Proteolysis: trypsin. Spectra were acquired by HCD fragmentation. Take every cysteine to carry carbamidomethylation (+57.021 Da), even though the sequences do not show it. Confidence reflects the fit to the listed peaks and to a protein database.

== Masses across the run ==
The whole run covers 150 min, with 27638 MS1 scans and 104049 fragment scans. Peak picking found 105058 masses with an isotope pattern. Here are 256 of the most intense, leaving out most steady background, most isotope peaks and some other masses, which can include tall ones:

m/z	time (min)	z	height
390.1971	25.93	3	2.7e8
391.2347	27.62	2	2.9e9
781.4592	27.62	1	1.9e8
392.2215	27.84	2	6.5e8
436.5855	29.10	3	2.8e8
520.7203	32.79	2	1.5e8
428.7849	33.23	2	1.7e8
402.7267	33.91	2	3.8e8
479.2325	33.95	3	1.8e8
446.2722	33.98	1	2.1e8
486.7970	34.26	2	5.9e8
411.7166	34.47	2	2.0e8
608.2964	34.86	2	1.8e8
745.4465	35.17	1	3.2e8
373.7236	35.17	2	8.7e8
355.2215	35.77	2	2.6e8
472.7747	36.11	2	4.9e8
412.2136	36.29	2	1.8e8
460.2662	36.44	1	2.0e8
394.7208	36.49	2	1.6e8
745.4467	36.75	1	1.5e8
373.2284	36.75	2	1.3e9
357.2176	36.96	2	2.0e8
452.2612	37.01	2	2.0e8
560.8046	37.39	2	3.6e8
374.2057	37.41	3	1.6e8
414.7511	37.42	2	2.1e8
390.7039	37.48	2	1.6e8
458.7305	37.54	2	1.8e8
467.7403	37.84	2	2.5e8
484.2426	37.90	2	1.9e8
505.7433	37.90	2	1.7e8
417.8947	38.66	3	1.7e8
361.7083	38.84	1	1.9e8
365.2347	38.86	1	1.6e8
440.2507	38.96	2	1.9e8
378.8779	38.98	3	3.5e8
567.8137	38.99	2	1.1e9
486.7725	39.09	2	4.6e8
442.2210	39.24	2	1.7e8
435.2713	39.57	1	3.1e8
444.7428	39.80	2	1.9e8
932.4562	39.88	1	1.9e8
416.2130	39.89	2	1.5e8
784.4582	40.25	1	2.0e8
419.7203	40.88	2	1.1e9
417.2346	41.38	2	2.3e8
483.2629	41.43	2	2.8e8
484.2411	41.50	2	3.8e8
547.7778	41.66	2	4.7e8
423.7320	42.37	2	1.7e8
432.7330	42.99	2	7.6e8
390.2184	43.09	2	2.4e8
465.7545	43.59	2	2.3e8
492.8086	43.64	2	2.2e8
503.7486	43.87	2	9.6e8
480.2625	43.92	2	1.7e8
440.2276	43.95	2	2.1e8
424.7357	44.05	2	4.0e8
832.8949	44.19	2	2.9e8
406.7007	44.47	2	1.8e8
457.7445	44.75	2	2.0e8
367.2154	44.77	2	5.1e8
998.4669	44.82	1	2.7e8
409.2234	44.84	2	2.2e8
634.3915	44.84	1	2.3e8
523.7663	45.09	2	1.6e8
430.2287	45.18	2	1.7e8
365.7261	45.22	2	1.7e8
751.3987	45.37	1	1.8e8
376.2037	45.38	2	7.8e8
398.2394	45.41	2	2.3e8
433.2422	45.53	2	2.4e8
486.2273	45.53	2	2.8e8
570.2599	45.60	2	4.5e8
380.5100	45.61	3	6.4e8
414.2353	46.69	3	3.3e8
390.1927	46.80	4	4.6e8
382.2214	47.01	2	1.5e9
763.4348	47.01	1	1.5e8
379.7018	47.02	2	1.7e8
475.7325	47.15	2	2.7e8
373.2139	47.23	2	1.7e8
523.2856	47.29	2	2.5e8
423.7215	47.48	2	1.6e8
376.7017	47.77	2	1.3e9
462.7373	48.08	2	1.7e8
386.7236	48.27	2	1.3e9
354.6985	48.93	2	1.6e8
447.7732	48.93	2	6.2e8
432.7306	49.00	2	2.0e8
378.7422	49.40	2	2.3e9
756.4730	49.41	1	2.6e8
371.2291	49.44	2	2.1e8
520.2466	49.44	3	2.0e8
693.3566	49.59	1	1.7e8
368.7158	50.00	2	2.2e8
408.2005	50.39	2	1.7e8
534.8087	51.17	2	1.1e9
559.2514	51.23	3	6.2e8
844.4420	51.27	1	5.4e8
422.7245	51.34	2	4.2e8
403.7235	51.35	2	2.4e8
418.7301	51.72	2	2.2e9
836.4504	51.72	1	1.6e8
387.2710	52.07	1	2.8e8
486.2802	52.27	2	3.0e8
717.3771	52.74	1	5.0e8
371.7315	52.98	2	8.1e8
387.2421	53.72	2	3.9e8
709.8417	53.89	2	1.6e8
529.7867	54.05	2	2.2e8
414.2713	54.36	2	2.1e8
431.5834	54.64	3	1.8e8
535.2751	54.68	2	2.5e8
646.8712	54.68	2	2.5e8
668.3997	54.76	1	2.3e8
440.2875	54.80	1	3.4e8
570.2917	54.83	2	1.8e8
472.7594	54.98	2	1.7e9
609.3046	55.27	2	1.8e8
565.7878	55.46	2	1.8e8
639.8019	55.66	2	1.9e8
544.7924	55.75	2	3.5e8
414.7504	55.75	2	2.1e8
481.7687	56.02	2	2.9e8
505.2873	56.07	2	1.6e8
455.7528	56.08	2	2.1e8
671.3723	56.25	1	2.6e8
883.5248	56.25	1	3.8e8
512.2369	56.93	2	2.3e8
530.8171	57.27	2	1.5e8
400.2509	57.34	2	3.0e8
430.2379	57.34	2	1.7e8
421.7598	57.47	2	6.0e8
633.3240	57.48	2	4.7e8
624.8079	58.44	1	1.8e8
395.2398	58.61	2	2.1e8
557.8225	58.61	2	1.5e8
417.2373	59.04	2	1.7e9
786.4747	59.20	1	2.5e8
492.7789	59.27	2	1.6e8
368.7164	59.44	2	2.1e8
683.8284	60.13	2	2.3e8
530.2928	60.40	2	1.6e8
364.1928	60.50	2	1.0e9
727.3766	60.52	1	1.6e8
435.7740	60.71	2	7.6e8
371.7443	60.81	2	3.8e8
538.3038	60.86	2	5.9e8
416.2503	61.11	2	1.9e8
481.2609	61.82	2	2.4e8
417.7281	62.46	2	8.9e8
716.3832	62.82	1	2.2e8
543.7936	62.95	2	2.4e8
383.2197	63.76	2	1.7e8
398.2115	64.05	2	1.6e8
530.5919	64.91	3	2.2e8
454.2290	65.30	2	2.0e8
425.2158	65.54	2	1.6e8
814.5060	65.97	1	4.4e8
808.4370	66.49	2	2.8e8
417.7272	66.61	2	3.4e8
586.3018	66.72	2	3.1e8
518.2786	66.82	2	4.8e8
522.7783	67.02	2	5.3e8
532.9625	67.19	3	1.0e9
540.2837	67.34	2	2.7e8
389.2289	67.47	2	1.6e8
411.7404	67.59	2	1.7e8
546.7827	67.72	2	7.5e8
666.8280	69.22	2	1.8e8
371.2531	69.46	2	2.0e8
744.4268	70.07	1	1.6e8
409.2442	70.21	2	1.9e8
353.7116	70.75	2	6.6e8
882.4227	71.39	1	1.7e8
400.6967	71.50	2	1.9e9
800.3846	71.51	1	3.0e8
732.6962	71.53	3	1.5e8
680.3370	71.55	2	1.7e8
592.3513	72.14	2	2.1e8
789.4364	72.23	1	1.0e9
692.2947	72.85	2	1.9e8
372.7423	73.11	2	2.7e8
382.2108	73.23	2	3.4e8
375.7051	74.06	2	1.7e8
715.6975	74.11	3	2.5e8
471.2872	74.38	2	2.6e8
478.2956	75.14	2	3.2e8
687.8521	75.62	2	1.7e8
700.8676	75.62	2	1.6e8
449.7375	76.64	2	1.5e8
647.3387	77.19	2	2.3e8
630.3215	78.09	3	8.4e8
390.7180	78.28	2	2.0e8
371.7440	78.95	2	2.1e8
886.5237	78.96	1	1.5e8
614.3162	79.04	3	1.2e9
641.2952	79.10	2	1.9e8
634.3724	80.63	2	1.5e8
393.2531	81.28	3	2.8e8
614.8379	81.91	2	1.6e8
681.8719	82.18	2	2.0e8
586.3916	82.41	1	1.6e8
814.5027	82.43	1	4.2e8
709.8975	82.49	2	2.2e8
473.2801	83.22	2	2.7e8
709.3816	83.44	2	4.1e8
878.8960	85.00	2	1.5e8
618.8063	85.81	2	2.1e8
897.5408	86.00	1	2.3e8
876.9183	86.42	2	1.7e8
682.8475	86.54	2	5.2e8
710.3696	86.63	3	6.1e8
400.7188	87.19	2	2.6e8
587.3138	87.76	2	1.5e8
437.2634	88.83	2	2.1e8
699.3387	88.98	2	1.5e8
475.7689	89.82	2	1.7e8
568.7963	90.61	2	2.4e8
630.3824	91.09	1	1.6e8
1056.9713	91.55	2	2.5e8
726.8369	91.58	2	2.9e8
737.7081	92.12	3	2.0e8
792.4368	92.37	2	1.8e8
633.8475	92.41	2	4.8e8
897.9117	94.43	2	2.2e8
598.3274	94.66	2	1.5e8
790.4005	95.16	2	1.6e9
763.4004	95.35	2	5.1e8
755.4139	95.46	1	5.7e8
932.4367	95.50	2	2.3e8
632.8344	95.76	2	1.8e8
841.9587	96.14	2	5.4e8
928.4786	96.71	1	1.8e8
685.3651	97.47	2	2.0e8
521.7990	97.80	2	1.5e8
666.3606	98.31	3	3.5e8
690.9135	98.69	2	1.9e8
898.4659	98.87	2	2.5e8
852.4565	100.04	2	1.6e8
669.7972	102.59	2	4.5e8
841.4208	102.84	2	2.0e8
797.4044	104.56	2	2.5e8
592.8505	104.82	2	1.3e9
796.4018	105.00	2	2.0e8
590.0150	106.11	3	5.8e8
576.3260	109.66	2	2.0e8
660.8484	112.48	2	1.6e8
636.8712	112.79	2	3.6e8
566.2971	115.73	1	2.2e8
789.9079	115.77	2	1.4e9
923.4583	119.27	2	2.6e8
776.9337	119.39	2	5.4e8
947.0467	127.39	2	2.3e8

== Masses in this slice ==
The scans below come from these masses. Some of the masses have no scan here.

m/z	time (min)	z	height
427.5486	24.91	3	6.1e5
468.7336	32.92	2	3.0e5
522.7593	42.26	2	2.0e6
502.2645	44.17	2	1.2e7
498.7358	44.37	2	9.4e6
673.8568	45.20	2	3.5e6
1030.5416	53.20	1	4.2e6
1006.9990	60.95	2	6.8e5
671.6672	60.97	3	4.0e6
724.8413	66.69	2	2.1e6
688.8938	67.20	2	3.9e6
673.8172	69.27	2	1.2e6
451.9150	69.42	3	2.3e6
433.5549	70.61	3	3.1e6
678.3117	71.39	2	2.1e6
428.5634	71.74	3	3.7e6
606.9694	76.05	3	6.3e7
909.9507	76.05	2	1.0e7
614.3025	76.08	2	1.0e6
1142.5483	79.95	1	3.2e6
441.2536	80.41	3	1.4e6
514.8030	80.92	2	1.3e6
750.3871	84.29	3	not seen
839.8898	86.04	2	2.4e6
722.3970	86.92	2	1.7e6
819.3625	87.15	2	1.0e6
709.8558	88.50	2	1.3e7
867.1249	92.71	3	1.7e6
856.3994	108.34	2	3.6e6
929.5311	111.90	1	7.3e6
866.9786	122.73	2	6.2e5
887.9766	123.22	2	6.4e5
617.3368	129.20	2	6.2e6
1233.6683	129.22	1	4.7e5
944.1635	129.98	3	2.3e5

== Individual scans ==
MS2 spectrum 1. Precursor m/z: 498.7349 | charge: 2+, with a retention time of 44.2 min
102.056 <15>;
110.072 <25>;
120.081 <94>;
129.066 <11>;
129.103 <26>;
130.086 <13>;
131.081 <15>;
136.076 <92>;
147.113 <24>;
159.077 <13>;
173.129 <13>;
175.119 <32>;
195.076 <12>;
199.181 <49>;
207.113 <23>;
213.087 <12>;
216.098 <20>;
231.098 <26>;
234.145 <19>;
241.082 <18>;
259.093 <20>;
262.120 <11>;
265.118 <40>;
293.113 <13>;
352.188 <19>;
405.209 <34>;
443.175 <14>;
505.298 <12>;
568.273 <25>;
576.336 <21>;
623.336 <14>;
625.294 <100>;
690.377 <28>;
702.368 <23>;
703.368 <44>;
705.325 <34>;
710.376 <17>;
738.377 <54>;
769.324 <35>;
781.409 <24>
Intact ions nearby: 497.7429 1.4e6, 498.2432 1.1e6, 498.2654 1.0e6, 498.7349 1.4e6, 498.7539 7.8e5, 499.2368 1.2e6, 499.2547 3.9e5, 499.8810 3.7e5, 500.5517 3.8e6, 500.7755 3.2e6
Assignments: 625.294 is y5, 136.076 is imm. Y, 738.377 is y6, 405.209 is y3, 175.119 is y1, 231.098 is a2, 568.273 is y4, 259.093 is b2, 241.082 is b2-H2O, 102.056 is a1
Peptide: EELGYTER [0.99]

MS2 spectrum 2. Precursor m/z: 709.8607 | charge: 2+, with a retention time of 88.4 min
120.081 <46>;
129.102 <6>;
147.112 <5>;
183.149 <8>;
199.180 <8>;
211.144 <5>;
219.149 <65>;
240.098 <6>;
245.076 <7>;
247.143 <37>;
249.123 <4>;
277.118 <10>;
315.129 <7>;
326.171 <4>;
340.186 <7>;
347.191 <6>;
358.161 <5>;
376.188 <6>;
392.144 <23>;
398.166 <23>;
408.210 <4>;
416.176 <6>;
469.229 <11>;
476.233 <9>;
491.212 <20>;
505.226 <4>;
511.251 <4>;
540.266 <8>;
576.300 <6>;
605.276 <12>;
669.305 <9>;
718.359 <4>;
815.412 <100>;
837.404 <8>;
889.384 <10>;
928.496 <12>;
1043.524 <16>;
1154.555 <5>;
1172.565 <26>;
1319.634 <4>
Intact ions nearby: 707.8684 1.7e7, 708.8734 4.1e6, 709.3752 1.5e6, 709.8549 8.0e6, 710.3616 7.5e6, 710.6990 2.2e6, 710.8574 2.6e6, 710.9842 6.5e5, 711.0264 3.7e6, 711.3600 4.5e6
Assignments: 815.412 is y7, 219.149 is a2, 120.081 is imm. F, 247.143 is b2, 1172.565 is y10, 392.144 is internal FED, 491.212 is b4, 1043.524 is y9, 605.276 is y5, 928.496 is y8, 469.229 is internal PIEE, 277.118 is internal FE, 669.305 is internal PIEEAE, 476.233 is y4, 183.149 is internal IP-CO, 540.266 is internal PIEEA, 245.076 is internal ED, 340.186 is internal PIE, 129.102 is y1-H2O, 347.191 is y3, 376.188 is b3, 147.112 is y1, 211.144 is internal IP, 1154.555 is y10-H2O, 358.161 is internal EDI, 408.210 is y7++, 249.123 is internal FE-CO, 1319.634 is y11, 718.359 is y6, 326.171 is internal DIP, 505.226 is internal FEDI
Peptide: VFEDIPIEEAEK [0.99]

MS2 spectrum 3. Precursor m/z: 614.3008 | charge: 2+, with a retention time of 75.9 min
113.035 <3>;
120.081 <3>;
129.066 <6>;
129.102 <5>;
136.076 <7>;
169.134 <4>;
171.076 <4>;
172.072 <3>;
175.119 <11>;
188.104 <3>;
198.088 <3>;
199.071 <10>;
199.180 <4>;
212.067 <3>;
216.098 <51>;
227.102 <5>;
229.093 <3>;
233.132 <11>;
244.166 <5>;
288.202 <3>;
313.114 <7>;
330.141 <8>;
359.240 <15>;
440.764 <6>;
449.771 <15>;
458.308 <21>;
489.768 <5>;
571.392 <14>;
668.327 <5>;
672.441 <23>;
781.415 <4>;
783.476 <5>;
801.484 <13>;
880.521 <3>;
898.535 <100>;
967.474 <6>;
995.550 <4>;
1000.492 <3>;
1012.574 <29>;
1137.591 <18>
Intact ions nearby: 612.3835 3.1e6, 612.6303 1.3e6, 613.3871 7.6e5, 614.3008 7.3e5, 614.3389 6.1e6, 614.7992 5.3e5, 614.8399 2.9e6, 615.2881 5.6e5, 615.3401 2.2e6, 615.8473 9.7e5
Assignments: 233.132 is a2, 967.474 is y9, 668.327 is y6, 129.102 is y1-H2O, 781.415 is y7, 120.081 is imm. F
Peptide: M[+15.9949]IDALGTEFSK [0.70]

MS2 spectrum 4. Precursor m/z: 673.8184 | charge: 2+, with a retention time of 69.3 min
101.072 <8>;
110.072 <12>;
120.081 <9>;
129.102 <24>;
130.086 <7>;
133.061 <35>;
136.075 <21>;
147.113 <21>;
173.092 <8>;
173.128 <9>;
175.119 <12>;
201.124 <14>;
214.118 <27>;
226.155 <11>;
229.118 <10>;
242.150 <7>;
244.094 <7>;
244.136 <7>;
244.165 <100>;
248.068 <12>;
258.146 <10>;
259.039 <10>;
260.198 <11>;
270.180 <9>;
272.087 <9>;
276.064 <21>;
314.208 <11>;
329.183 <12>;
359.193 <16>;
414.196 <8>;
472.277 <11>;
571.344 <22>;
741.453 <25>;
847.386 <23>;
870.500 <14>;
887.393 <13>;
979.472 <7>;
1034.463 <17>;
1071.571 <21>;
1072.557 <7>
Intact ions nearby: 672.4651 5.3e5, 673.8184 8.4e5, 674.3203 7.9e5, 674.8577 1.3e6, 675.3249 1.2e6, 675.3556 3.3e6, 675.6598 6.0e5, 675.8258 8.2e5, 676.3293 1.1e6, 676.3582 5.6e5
Assignments: 244.165 is y2, 741.453 is y7, 129.102 is y1-H2O, 571.344 is y5, 147.113 is y1, 1071.571 is y10, 276.064 is b2, 359.193 is y3, 870.500 is y8, 201.124 is internal ID-CO, 248.068 is a2, 226.155 is y2-H2O, 472.277 is y4, 229.118 is internal ID, 270.180 is internal GIV, 414.196 is internal NEGI, 130.086 is y1-NH3, 244.094 is internal NE
Peptide: DCSNEGIVIDPK [0.99]

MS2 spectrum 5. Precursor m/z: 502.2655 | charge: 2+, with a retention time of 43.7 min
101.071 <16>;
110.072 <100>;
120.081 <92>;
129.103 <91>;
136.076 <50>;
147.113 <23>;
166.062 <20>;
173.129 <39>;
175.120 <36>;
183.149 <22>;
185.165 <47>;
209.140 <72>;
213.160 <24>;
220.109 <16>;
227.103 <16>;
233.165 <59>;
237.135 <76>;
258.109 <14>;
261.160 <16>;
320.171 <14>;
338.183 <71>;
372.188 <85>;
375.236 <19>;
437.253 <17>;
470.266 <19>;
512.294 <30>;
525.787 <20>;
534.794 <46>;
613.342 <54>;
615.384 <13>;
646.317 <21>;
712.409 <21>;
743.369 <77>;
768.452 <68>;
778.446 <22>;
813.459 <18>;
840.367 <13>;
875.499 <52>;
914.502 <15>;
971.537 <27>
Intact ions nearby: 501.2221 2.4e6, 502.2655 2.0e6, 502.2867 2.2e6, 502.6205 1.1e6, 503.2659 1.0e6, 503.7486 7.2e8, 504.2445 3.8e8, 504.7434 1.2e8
Assignments: 120.081 is imm. F, 129.103 is y1-H2O, 372.188 is y6++, 743.369 is b6, 233.165 is a2, 147.113 is y1, 646.317 is y5, 261.160 is b2, 101.071 is imm. Q
Peptide: LFPEQQNK [0.98]

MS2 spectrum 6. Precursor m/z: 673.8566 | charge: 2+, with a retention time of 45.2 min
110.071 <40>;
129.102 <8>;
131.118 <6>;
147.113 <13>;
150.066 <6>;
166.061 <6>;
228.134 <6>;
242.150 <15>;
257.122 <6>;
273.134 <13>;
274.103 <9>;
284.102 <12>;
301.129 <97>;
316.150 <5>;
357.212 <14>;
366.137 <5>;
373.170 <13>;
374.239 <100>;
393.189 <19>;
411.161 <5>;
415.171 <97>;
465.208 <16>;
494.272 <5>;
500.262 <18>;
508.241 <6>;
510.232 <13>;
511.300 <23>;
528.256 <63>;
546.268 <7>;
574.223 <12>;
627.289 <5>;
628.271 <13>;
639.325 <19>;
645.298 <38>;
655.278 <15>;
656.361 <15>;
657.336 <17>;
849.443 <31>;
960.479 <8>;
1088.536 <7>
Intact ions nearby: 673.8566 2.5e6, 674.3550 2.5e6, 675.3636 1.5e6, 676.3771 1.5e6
Assignments: 849.443 is y7, 242.150 is b2, 147.113 is y1, 129.102 is y1-H2O, 960.479 is y8-NH3, 1088.536 is y9-NH3
Peptide: IQQQPTQFQTK [0.90]

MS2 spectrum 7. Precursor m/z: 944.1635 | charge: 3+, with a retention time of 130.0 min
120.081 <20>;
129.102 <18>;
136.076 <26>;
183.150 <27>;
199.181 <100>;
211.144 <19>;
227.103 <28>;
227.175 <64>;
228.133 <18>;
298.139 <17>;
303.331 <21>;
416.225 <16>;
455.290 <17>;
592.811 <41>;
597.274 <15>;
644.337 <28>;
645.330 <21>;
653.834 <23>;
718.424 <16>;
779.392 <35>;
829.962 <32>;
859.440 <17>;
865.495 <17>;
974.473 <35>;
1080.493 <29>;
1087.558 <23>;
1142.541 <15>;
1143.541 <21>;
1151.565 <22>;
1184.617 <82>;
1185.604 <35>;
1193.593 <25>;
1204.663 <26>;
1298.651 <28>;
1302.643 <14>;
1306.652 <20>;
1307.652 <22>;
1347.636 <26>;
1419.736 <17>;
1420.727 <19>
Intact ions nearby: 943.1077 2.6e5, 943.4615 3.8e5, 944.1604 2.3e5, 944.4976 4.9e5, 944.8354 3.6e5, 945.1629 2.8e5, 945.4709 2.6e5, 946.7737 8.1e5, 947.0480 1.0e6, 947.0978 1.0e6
Assignments: 199.181 is a2, 1184.617 is y10, 227.175 is b2, 592.811 is y10++, 974.473 is y8, 1298.651 is y11, 183.150 is internal PL-CO, 1087.558 is y9, 653.834 is b12++, 1307.652 is b12 13C, 645.330 is b12-NH3++, 1306.652 is b12, 211.144 is internal PL, 228.133 is internal IN, 129.102 is y1-H2O, 1419.736 is b13, 455.290 is b4, 859.440 is y7, 1302.643 is y23++
Peptide: LILDIENSHVGDLINPLDENLENIK [0.90]

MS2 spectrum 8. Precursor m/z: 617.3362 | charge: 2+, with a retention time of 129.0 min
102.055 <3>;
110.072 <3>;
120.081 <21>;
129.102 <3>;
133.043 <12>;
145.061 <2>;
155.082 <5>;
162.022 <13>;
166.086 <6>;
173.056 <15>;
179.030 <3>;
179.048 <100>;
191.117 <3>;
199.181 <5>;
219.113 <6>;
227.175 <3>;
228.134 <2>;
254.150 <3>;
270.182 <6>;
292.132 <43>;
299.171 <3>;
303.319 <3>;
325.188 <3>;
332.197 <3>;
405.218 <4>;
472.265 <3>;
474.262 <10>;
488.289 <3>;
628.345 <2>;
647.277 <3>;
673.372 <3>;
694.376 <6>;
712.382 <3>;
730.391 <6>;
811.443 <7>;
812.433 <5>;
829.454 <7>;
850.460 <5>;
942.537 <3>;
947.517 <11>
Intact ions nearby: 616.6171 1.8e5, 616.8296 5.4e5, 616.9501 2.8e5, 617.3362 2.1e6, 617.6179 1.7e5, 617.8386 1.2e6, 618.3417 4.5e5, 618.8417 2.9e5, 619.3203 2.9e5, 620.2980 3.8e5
Assignments: 179.048 is y1, 292.132 is y2, 120.081 is imm. F, 133.043 is imm. C(cam), 811.443 is b9-H2O, 829.454 is b9, 219.113 is b2, 730.391 is b8, 270.182 is internal GVI, 199.181 is internal IL-CO, 812.433 is b9-NH3, 405.218 is y3, 227.175 is internal IL, 332.197 is b3, 299.171 is internal LGQ, 942.537 is b10, 712.382 is b8-H2O, 673.372 is b7, 191.117 is a2
Peptide: FALGQGVGVILC [0.99]

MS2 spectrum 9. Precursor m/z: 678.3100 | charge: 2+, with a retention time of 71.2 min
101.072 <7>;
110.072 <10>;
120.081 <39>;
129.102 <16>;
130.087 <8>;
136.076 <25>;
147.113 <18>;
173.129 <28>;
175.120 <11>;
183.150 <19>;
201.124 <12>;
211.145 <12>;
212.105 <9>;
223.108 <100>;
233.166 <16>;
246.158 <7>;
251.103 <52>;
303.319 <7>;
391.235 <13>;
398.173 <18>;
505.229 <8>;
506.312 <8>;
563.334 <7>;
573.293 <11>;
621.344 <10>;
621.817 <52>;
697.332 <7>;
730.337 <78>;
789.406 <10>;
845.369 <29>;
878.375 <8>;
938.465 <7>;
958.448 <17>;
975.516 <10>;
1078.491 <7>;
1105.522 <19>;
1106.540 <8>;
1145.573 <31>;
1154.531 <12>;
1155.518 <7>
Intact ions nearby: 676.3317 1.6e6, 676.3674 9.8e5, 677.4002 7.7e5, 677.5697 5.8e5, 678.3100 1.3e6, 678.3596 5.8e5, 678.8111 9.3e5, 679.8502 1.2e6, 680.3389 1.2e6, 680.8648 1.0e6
Assignments: 223.108 is a2, 730.337 is y6, 251.103 is b2, 120.081 is imm. F, 845.369 is y7, 136.076 is imm. Y, 1105.522 is y9, 398.173 is b3, 147.113 is y1, 958.448 is y8, 129.102 is y1-H2O, 505.229 is y4, 130.087 is y1-NH3, 101.072 is imm. Q
Peptide: SYFIDPQNEDK [0.99]

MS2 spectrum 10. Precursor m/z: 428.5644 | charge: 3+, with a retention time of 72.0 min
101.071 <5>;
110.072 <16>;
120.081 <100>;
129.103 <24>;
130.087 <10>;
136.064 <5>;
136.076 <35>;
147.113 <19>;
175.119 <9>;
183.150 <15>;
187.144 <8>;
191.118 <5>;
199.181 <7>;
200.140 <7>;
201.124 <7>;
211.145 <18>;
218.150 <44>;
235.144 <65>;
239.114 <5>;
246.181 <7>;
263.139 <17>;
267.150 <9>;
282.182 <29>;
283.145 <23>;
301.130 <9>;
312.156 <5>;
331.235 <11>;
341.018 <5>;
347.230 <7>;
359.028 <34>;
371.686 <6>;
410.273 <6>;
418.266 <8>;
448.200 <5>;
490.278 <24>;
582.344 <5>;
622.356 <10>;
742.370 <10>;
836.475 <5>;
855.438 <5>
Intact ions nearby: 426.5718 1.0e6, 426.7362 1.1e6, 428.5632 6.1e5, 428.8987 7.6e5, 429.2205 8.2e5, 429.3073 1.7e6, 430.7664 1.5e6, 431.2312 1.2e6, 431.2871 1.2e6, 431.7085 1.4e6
Assignments: 120.081 is imm. F, 136.076 is imm. Y, 129.103 is y1-H2O, 283.145 is a2, 147.113 is y1, 110.072 is imm. H, 130.087 is y1-NH3, 622.356 is y6, 418.266 is y4, 201.124 is y4-NH3++, 246.181 is y2, 347.230 is y3, 448.200 is b3
Peptide: FYHTLGFATVK [0.95]

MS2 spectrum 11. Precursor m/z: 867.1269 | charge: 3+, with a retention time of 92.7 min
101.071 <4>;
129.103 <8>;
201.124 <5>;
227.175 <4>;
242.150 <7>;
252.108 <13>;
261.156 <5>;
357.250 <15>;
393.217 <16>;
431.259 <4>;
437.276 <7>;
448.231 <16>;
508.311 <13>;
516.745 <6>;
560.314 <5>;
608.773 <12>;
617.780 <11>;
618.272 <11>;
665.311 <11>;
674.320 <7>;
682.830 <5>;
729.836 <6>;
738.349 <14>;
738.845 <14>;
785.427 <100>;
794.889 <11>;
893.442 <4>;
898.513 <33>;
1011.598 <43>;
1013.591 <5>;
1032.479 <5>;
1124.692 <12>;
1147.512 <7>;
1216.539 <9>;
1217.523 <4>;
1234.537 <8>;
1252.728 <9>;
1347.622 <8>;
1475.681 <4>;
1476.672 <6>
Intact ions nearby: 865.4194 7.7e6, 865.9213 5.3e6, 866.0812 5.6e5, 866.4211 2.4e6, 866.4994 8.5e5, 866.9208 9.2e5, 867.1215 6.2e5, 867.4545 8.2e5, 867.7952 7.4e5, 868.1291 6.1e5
Assignments: 785.427 is y7, 1011.598 is y9, 898.513 is y8, 393.217 is y7++, 448.231 is b4, 738.845 is b14++ 13C, 738.349 is b14++, 252.108 is b2, 1124.692 is y10, 608.773 is b12-H2O++, 665.311 is b13-H2O++, 794.889 is b15++, 617.780 is b12++, 1252.728 is y11, 1216.539 is b12-H2O, 1347.622 is b13, 1234.537 is b12, 242.150 is internal LQ, 674.320 is b13++, 1147.512 is b11, 1476.672 is b14 13C, 516.745 is b10++, 729.836 is b14-NH3++, 560.314 is y5, 1032.479 is b10, 201.124 is internal SL, 227.175 is internal II, 1475.681 is b14, 1217.523 is b12-NH3, 101.071 is imm. Q
Peptide: NHPVPNTSNADSLQIIIPQSQLGR [0.90]

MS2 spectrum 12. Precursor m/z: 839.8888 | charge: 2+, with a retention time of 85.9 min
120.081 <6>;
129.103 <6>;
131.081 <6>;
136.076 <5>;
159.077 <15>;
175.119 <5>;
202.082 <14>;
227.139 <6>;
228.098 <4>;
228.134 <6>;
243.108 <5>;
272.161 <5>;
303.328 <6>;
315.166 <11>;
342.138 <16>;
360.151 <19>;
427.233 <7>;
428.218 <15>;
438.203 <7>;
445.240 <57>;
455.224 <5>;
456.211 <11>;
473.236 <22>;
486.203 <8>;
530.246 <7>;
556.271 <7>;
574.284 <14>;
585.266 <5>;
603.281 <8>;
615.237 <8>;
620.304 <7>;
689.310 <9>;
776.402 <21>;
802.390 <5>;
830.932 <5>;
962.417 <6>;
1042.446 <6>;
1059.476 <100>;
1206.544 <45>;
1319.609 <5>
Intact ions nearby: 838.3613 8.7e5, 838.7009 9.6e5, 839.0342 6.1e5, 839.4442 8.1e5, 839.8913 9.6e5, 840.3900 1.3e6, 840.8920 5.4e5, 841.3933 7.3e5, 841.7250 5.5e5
Assignments: 1059.476 is y9, 445.240 is y4, 1206.544 is y10, 473.236 is b5, 360.151 is b4, 342.138 is b4-H2O, 159.077 is b2, 428.218 is y4-NH3, 574.284 is y5, 202.082 is internal SN, 456.211 is b5-NH3, 315.166 is internal SNI, 689.310 is y6, 603.281 is b6-NH3, 486.203 is internal PCID, 556.271 is y5-H2O, 530.246 is y9++, 620.304 is b6, 427.233 is y4-H2O, 962.417 is y8, 228.134 is internal NI, 120.081 is imm. F, 131.081 is a2, 1042.446 is y9-NH3, 129.103 is y1-H2O, 455.224 is b5-H2O, 802.390 is y7, 228.098 is b3-H2O
Peptide: SASNIFPCIDEPSNK [0.99]

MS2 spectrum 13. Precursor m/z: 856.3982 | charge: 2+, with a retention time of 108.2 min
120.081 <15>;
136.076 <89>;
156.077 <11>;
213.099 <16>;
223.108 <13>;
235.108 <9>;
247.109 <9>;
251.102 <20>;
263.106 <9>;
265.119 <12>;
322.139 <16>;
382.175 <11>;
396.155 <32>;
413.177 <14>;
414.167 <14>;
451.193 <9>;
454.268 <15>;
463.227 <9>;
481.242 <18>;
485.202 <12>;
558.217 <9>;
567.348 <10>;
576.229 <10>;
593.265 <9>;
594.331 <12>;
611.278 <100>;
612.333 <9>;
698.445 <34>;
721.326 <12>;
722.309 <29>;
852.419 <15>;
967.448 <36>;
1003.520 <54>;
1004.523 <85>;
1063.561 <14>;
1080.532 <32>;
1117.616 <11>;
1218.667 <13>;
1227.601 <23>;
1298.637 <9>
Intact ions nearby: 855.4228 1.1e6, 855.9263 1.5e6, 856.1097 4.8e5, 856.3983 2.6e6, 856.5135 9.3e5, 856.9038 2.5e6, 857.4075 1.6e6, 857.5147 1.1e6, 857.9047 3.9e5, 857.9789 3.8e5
Assignments: 611.278 is y6, 136.076 is imm. Y, 967.448 is y9, 1080.532 is y10, 396.155 is b3-H2O, 722.309 is y7-NH3, 1227.601 is y11, 251.102 is b2, 213.099 is y2, 322.139 is internal SYA, 852.419 is y8, 120.081 is imm. F, 414.167 is b3, 413.177 is y4, 223.108 is a2, 485.202 is b4, 721.326 is y7-H2O, 156.077 is y1, 382.175 is internal YAF, 1298.637 is y12, 235.108 is internal YA, 593.265 is y6-H2O
Peptide: YSYAFLDIQPTAEGH [0.99]

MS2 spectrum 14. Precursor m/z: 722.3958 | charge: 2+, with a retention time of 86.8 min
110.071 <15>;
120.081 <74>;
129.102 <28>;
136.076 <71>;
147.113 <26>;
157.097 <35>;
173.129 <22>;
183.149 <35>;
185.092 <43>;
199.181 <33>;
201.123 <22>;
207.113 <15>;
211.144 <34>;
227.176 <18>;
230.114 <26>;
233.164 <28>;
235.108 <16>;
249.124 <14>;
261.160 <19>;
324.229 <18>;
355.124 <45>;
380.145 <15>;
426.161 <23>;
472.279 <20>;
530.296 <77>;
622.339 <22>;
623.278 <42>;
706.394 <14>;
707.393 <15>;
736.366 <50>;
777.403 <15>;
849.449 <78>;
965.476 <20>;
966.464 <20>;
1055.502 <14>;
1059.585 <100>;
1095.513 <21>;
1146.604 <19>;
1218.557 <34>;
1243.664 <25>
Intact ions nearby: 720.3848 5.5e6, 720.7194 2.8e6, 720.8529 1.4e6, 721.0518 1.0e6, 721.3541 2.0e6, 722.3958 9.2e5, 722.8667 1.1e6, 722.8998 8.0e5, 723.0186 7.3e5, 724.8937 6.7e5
Assignments: 1059.585 is y10, 849.449 is y8, 530.296 is y10++, 736.366 is y7, 623.278 is y6, 129.102 is y1-H2O, 147.113 is y1, 1243.664 is y12, 173.129 is a2, 201.123 is b2, 622.339 is y12++, 1146.604 is y11, 324.229 is internal PIL
Peptide: LSPSPILLTSAGCK [0.99]

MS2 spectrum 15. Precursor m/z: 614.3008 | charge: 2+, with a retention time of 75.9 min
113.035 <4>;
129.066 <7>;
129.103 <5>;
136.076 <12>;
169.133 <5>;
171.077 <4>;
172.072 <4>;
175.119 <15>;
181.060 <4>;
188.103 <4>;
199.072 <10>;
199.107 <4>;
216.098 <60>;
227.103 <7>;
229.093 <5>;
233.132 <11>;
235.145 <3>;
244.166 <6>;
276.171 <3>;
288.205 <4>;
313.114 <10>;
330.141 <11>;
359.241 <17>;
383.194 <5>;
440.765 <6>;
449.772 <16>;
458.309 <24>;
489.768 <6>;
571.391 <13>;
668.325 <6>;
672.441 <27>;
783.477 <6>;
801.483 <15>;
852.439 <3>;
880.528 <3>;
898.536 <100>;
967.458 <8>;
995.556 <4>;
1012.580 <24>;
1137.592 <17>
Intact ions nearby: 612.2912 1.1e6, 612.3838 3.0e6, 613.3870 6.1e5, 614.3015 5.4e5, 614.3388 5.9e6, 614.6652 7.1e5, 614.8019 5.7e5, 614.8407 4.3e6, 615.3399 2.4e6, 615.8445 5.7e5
Assignments: 233.132 is a2, 967.458 is y9, 668.325 is y6, 383.194 is b4-CH4SO, 129.103 is y1-H2O, 852.439 is y8
Peptide: M[+15.9949]IDALGTEFSK [0.65]

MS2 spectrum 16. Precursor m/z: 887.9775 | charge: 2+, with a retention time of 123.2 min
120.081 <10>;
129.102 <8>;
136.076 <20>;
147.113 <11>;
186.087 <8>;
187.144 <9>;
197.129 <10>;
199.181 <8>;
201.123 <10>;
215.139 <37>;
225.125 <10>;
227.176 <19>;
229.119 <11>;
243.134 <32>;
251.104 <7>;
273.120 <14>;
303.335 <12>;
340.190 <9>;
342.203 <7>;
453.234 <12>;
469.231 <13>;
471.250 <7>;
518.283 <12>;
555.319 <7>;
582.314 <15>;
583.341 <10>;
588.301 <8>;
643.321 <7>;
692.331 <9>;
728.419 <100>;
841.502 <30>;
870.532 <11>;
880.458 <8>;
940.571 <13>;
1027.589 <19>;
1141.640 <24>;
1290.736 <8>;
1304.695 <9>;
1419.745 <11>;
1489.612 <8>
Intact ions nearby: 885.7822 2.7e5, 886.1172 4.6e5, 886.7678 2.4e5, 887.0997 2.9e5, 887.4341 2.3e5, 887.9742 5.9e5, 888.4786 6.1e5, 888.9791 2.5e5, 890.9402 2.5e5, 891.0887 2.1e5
Assignments: 728.419 is y6, 215.139 is a2, 243.134 is b2, 841.502 is y7, 1141.640 is y10, 136.076 is imm. Y, 227.176 is internal LL, 582.314 is internal PIEEL, 940.571 is y8, 469.231 is internal PIEE, 518.283 is y4, 453.234 is b4-H2O, 1419.745 is y12, 229.119 is internal LD, 147.113 is y1, 201.123 is internal LD-CO, 225.125 is b2-H2O, 340.190 is internal PIE, 129.102 is y1-H2O, 199.181 is internal LL-CO, 342.203 is internal LLD, 471.250 is b4
Peptide: ELLDYNSVIPIEELK [0.99]

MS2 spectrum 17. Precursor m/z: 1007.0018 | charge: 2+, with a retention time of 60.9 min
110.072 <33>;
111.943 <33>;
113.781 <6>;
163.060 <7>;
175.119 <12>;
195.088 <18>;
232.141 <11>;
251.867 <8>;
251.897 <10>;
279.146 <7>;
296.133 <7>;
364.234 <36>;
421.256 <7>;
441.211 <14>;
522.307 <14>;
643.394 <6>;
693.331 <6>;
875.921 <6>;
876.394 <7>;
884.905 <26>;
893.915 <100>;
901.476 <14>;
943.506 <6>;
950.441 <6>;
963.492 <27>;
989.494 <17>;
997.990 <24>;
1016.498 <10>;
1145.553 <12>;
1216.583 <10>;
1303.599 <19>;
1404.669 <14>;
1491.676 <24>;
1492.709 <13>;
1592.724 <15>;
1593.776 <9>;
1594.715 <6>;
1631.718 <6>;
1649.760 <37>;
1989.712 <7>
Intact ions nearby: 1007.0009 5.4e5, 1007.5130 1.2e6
Assignments: 893.915 is y16++, 1649.760 is y15, 364.234 is b3, 110.072 is imm. H, 884.905 is y16-H2O++, 1491.676 is y13, 997.990 is precursor-H2O++, 1303.599 is y11, 195.088 is internal HG, 1592.724 is y14, 1404.669 is y12, 901.476 is y7, 522.307 is b5, 1145.553 is y9, 175.119 is y1, 1216.583 is y10, 1016.498 is y8, 421.256 is b4, 296.133 is internal HGT, 1631.718 is y15-H2O, 643.394 is y5, 950.441 is y17++
Peptide: LIHGTSTSAEDEENIIQR [0.99]

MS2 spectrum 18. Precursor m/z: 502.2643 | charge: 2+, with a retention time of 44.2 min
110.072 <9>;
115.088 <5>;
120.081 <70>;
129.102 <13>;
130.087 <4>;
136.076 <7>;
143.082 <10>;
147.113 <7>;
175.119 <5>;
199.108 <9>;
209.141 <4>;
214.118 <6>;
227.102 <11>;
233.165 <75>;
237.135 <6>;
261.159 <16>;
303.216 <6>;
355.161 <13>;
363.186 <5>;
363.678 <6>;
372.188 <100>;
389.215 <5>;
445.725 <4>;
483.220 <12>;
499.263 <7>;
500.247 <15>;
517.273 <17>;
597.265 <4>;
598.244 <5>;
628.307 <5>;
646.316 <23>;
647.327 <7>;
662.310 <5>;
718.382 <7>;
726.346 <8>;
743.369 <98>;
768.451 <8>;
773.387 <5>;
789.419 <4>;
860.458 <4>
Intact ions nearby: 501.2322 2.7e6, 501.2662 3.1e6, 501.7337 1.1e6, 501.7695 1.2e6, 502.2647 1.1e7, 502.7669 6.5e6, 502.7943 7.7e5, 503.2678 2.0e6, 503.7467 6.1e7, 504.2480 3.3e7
Same precursor as scan 5. Shared peaks include that scan's b2, b6, y1, y5 and y6++.
Assignments: 372.188 is y6++, 743.369 is b6, 233.165 is a2, 120.081 is imm. F, 646.316 is y5, 517.273 is y4, 261.159 is b2, 500.247 is y4-NH3, 129.102 is y1-H2O, 355.161 is internal PEQ, 483.220 is internal PEQQ, 227.102 is internal PE, 199.108 is internal PE-CO, 726.346 is b6-NH3, 147.113 is y1, 499.263 is y4-H2O, 363.678 is y6-NH3++, 389.215 is y3, 363.186 is y6-H2O++, 628.307 is y5-H2O, 445.725 is y7++, 597.265 is internal PEQQN, 130.087 is y1-NH3
Peptide: LFPEQQNK [0.99]

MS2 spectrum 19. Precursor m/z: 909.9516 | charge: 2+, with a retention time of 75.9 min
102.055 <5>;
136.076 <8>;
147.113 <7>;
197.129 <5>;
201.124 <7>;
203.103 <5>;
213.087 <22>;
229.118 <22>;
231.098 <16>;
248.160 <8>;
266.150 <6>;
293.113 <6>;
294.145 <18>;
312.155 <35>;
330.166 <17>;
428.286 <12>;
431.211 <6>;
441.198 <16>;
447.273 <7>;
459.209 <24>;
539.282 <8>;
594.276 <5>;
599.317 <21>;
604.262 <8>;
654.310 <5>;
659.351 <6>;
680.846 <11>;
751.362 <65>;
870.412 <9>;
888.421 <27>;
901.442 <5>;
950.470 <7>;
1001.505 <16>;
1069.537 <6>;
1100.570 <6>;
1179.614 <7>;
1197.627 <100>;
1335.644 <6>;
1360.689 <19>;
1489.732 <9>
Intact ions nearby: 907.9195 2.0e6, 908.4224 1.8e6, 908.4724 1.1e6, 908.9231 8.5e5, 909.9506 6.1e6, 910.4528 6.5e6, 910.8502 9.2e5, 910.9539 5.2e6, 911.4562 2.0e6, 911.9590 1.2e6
Assignments: 1197.627 is y10, 751.362 is y6, 312.155 is b3-H2O, 888.421 is y7, 459.209 is b4, 229.118 is internal VE, 213.087 is b2-H2O, 599.317 is y10++, 1360.689 is y11, 330.166 is b3, 441.198 is b4-H2O, 1001.505 is y8, 231.098 is b2, 680.846 is y11++, 870.412 is y7-H2O, 1489.732 is y12, 539.282 is y4, 248.160 is y2, 604.262 is b5-H2O, 136.076 is imm. Y, 147.113 is y1, 1179.614 is y10-H2O, 201.124 is internal TV, 447.273 is internal PVLH, 659.351 is internal PVLHPD, 431.211 is a4, 1100.570 is y9, 293.113 is internal EY, 901.442 is precursor-NH3++, 102.055 is a1, 654.310 is y5, 203.103 is a2, 197.129 is internal PV
Peptide: ETVEYPVLHPDQYTK [0.99]

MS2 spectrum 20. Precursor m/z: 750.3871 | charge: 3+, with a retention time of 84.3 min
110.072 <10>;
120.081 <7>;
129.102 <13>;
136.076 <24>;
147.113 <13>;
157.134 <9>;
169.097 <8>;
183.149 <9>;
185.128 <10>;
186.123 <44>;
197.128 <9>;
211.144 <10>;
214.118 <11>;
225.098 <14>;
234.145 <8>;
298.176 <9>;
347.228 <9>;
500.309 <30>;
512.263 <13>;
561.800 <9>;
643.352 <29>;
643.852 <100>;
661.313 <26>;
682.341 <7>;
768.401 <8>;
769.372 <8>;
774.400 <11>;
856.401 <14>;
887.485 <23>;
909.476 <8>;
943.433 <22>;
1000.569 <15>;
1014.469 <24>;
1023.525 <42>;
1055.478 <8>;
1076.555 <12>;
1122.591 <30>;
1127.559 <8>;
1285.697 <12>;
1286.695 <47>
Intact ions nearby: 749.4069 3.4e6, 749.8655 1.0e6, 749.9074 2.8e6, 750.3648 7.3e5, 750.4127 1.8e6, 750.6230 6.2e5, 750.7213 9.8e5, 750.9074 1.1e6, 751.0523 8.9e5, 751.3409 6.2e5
Assignments: 1023.525 is b9, 1122.591 is b10, 136.076 is imm. Y, 1014.469 is y10, 943.433 is y9, 856.401 is y8, 147.113 is y1, 512.263 is b9++, 129.102 is y1-H2O, 110.072 is imm. H, 347.228 is y3, 561.800 is b10++, 909.476 is b8, 1127.559 is y11, 769.372 is y7, 682.341 is y6
Peptide: VLYHPVAENVLASSSGDYTVK [0.99]

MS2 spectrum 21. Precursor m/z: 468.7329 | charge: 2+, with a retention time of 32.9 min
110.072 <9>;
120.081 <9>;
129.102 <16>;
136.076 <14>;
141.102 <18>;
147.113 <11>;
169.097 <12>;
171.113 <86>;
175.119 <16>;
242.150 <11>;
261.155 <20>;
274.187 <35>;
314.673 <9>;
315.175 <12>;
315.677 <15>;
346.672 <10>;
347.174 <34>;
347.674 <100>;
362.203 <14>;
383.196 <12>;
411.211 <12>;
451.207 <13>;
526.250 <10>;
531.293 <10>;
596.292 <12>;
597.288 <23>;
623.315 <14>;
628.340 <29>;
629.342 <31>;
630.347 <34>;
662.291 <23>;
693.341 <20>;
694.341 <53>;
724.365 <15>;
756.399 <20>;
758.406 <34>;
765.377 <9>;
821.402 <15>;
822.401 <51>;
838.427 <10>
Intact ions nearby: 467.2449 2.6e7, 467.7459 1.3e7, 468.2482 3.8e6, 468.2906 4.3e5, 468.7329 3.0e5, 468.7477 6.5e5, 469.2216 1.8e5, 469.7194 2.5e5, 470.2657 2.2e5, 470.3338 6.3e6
Assignments: 261.155 is y3, 129.102 is y1-H2O, 724.365 is y7, 362.203 is y4, 623.315 is y6, 411.211 is y8++, 147.113 is y1, 120.081 is imm. F
Peptide: NPTNFTGGK at M+1 [0.90]

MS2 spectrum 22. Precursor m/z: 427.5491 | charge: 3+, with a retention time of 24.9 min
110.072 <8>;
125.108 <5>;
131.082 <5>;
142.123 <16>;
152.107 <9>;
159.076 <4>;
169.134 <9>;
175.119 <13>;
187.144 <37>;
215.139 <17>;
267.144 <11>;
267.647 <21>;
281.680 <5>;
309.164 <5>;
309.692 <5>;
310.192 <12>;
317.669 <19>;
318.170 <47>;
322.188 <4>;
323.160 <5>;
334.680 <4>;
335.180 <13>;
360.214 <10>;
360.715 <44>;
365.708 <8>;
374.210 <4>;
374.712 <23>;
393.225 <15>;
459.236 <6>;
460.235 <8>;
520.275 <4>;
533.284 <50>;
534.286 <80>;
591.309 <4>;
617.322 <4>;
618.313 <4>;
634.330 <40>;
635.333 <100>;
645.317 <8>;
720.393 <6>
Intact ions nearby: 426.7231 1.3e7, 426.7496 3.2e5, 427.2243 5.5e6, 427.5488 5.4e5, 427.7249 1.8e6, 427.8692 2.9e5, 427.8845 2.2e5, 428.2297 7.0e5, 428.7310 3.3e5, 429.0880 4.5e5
Assignments: 175.119 is y1, 110.072 is imm. H, 720.393 is y6, 131.082 is a2, 159.076 is b2, 520.275 is y4
Peptide: GTSSEVSLAHHR [0.90]

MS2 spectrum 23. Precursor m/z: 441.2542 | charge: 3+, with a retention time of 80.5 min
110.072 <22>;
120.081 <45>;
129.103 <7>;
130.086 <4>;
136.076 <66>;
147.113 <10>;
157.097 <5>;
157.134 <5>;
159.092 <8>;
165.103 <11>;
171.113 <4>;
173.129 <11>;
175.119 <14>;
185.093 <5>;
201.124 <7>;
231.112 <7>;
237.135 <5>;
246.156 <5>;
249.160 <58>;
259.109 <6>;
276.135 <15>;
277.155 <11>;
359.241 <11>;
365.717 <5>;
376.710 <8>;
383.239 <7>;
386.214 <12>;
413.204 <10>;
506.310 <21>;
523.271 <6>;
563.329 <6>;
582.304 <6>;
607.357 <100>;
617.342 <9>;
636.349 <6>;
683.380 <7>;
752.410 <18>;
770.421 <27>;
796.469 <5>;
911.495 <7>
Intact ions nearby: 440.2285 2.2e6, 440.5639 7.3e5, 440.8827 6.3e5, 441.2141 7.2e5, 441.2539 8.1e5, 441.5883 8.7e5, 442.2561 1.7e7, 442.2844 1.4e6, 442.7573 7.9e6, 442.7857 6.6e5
Assignments: 110.072 is imm. H, 147.113 is y1, 911.495 is y8, 383.239 is y3, 129.103 is y1-H2O, 683.380 is y6, 796.469 is y7, 130.086 is y1-NH3
Peptide: IPSLDLSNVHVK [0.90]

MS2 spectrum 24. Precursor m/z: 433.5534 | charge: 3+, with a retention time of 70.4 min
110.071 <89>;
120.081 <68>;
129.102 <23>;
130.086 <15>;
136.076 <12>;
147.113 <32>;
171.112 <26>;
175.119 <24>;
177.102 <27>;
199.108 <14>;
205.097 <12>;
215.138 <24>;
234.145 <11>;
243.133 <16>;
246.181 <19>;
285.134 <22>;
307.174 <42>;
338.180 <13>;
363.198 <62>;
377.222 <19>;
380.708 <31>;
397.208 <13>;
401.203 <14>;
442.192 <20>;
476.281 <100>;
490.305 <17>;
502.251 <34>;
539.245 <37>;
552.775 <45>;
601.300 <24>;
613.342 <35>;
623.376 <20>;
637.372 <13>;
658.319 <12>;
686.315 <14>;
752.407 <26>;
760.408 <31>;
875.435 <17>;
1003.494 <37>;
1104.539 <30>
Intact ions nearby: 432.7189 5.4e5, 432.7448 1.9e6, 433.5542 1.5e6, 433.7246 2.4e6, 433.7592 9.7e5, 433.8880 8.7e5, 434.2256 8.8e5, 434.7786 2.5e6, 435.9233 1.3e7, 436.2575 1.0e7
Assignments: 476.281 is y4, 110.071 is imm. H, 120.081 is imm. F, 363.198 is y3, 552.775 is y10++, 307.174 is y5++, 539.245 is b6, 1003.494 is y9, 613.342 is y5, 502.251 is y9++, 760.408 is y6, 380.708 is y6++, 1104.539 is y10, 177.102 is b2-H2O, 171.112 is internal PT-CO, 215.138 is internal IT, 601.300 is y11++, 175.119 is y1, 285.134 is internal FH, 442.192 is internal PTGAD, 875.435 is y7, 199.108 is internal PT, 686.315 is b7, 401.203 is y11+++, 658.319 is a7
Peptide: PPTGADFHITSR [0.99]

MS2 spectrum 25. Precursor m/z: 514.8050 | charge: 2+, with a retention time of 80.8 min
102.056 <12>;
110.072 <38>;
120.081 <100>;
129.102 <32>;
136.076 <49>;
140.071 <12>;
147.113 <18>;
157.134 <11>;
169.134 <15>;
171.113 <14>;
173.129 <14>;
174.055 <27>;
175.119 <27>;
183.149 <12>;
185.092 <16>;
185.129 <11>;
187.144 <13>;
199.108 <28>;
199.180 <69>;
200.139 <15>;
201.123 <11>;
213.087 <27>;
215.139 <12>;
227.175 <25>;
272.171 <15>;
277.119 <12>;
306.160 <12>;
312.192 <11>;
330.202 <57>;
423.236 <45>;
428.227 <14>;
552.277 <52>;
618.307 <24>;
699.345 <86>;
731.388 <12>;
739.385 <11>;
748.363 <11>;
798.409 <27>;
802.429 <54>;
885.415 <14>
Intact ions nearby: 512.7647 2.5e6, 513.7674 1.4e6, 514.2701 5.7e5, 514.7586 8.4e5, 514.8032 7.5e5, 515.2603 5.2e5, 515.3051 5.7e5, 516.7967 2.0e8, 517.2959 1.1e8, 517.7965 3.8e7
Assignments: 199.180 is a2, 802.429 is y8, 129.102 is y1-H2O, 227.175 is b2, 618.307 is y6, 147.113 is y1, 102.056 is imm. E, 731.388 is y7
Peptide: LIALGEDIGK [0.70] / LLALENEVK [0.05]
The fragments do not clearly separate these candidates.

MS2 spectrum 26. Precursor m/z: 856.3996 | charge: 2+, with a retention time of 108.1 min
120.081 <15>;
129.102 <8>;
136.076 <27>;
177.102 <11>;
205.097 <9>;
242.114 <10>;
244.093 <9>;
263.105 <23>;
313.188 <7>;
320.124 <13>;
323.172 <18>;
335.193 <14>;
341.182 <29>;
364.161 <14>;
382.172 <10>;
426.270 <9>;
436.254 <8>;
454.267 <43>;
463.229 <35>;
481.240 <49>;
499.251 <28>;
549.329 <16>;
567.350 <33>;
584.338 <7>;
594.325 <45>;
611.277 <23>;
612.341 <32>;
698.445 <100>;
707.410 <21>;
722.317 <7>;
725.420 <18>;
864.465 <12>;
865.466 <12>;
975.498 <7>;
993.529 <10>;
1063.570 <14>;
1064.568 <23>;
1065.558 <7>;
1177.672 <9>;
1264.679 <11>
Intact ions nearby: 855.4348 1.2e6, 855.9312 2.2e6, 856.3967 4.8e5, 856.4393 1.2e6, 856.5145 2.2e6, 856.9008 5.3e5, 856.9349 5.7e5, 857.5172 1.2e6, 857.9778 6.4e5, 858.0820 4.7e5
Assignments: 136.076 is imm. Y, 611.277 is y6, 120.081 is imm. F, 722.317 is y7-NH3
Peptide: YSYAFLDIQPTAEGH [0.60]

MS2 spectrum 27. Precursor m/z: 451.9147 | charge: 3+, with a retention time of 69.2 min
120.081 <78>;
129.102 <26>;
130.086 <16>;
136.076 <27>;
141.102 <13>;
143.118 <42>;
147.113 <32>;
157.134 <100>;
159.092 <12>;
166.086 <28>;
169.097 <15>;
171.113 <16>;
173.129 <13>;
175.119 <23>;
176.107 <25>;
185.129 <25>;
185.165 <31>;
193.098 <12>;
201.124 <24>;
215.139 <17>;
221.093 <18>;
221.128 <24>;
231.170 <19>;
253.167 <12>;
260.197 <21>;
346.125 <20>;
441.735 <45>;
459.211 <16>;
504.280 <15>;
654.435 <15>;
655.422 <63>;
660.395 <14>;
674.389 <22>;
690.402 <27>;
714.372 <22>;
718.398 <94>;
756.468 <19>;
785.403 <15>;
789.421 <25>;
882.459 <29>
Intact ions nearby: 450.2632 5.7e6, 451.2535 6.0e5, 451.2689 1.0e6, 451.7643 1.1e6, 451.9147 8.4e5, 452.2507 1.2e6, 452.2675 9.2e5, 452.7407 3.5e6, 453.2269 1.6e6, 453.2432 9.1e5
Assignments: 441.735 is y8++, 143.118 is a2, 882.459 is y8, 175.119 is y1, 714.372 is y6, 171.113 is b2, 785.403 is y7
Peptide: GLLSTPAASHIMR [0.85]

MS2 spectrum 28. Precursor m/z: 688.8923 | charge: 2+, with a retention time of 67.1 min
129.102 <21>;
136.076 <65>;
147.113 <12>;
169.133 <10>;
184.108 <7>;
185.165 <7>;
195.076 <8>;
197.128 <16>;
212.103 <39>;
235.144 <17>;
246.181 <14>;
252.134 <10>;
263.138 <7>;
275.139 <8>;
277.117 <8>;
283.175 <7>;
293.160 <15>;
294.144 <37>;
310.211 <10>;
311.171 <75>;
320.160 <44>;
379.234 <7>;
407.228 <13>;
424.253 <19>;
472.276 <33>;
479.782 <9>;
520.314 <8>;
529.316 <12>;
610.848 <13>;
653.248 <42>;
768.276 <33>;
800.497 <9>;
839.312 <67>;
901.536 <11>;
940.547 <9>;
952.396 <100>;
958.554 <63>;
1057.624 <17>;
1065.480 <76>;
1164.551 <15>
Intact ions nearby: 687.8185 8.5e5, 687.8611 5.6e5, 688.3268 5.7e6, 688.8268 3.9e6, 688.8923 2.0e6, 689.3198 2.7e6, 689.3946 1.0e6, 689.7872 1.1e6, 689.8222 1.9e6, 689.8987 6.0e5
Assignments: 136.076 is imm. Y, 958.554 is y9, 320.160 is b3, 472.276 is y4, 129.102 is a2, 1057.624 is y10, 246.181 is y2, 610.848 is y11++, 529.316 is y10++, 147.113 is y1, 901.536 is y8, 940.547 is y9-H2O, 479.782 is y9++, 520.314 is y10-H2O++
Peptide: GVYVGTLSKPEVK [0.99]

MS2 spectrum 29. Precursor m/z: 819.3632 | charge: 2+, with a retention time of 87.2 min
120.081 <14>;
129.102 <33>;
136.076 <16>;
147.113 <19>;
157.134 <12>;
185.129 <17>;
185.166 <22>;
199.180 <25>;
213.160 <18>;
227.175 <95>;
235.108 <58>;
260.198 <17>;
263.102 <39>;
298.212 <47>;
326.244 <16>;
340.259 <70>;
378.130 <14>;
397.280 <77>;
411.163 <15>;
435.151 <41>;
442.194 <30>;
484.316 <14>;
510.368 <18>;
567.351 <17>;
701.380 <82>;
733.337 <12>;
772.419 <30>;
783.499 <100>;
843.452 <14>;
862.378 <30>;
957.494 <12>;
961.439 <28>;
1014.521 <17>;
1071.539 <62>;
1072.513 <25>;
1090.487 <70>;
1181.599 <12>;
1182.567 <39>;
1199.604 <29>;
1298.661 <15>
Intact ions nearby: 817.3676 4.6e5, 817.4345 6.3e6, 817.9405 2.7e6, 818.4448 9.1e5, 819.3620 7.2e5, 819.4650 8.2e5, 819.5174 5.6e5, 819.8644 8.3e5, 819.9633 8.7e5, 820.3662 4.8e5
Assignments: 1090.487 is y9, 235.108 is a2, 435.151 is b4, 263.102 is b2, 129.102 is y1-H2O, 862.378 is y7, 961.439 is y8, 147.113 is y1, 378.130 is b3, 120.081 is imm. F, 733.337 is y6
Peptide: DFDGIEVEDEENVK [0.99]

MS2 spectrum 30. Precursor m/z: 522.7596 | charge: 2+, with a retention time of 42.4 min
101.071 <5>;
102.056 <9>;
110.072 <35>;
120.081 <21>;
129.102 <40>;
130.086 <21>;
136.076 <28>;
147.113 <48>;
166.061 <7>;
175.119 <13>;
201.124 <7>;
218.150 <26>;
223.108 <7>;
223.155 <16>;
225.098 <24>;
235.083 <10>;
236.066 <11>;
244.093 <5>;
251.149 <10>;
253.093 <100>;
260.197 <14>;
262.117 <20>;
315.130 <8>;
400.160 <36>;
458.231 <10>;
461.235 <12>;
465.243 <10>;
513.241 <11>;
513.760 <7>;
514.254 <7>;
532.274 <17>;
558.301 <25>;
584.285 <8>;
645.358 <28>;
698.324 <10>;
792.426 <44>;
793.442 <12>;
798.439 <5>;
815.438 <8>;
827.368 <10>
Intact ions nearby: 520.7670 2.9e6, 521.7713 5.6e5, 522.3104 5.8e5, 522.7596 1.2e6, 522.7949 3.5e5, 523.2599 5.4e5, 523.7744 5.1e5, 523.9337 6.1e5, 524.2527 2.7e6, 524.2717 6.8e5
Assignments: 253.093 is b2, 147.113 is y1, 792.426 is y7, 129.102 is y1-H2O, 400.160 is b3, 110.072 is imm. H, 645.358 is y6, 218.150 is y2, 225.098 is a2, 120.081 is imm. F, 130.086 is y1-NH3, 532.274 is y5, 461.235 is y4, 513.241 is b4, 235.083 is b2-H2O, 465.243 is y8++, 698.324 is b6, 827.368 is b7, 102.056 is imm. E, 584.285 is b5, 315.130 is internal ANE, 201.124 is y2-NH3, 513.760 is precursor-H2O++, 244.093 is internal NE
Peptide: DHFLANEAK [0.99]

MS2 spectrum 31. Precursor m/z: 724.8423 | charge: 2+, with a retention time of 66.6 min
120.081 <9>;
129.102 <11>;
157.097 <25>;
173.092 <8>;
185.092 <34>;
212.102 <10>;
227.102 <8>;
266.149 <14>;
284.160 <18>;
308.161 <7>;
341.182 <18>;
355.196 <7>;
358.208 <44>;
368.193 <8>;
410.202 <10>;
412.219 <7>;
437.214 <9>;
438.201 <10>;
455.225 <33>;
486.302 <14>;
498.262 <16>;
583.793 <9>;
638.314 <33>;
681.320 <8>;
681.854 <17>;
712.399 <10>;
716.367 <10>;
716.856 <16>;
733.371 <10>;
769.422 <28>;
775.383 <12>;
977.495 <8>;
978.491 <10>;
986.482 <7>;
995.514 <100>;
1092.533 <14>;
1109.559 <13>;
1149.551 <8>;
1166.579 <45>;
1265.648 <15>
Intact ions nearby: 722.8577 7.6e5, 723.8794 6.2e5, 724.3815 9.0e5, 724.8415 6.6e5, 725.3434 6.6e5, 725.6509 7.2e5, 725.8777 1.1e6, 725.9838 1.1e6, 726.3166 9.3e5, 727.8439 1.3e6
Assignments: 129.102 is y1-H2O, 733.371 is y6, 173.092 is a2
Peptide: AEDESALSEELQK [0.60]

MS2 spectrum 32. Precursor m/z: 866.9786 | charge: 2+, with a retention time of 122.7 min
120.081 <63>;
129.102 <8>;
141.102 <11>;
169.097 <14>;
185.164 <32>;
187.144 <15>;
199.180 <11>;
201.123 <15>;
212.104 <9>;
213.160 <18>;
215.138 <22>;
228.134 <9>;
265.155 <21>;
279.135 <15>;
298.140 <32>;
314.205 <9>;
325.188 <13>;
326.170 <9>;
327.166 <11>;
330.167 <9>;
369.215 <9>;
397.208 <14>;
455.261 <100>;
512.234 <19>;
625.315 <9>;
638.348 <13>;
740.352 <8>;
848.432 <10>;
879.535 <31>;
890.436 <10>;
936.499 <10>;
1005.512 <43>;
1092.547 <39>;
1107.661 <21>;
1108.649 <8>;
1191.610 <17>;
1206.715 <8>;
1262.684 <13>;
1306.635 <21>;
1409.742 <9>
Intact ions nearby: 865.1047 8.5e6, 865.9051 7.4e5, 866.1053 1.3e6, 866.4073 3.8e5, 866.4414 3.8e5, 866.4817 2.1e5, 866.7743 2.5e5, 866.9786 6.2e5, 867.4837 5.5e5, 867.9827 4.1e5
Assignments: 455.261 is y4, 298.140 is internal PAE, 879.535 is y8, 1107.661 is y10, 512.234 is internal PAEVD, 201.123 is a2, 397.208 is b4, 625.315 is b6, 326.170 is b3, 369.215 is a4, 1206.715 is y11, 129.102 is y1-H2O, 740.352 is b7
Peptide: DLPAEVDIPTLLPPNK at M+1 [0.90]

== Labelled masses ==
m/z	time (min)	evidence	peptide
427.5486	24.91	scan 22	GTSSEVSLAHHR
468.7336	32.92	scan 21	NPTNFTGGK at M+1
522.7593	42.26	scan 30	DHFLANEAK
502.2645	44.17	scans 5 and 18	LFPEQQNK
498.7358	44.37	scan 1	EELGYTER
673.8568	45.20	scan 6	IQQQPTQFQTK
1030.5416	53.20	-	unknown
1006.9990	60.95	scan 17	LIHGTSTSAEDEENIIQR
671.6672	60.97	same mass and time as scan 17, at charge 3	LIHGTSTSAEDEENIIQR
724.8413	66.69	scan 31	AEDESALSEELQK (uncertain)
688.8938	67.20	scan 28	GVYVGTLSKPEVK
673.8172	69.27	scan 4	DCSNEGIVIDPK
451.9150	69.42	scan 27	GLLSTPAASHIMR
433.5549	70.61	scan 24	PPTGADFHITSR
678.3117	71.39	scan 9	SYFIDPQNEDK
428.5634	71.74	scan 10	FYHTLGFATVK
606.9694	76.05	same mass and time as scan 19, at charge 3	ETVEYPVLHPDQYTK
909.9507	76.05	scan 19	ETVEYPVLHPDQYTK
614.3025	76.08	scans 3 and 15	M[+15.9949]IDALGTEFSK (uncertain)
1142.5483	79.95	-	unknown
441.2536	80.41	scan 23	IPSLDLSNVHVK
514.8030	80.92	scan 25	LIALGEDIGK (uncertain)
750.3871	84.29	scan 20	VLYHPVAENVLASSSGDYTVK
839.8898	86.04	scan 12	SASNIFPCIDEPSNK
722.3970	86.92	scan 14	LSPSPILLTSAGCK
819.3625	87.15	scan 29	DFDGIEVEDEENVK
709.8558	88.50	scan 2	VFEDIPIEEAEK
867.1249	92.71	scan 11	NHPVPNTSNADSLQIIIPQSQLGR
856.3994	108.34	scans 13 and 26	YSYAFLDIQPTAEGH
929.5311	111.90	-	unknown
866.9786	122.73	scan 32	DLPAEVDIPTLLPPNK at M+1
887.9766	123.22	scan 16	ELLDYNSVIPIEELK
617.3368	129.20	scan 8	FALGQGVGVILC
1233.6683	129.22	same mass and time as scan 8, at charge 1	FALGQGVGVILC
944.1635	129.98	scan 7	LILDIENSHVGDLINPLDENLENIK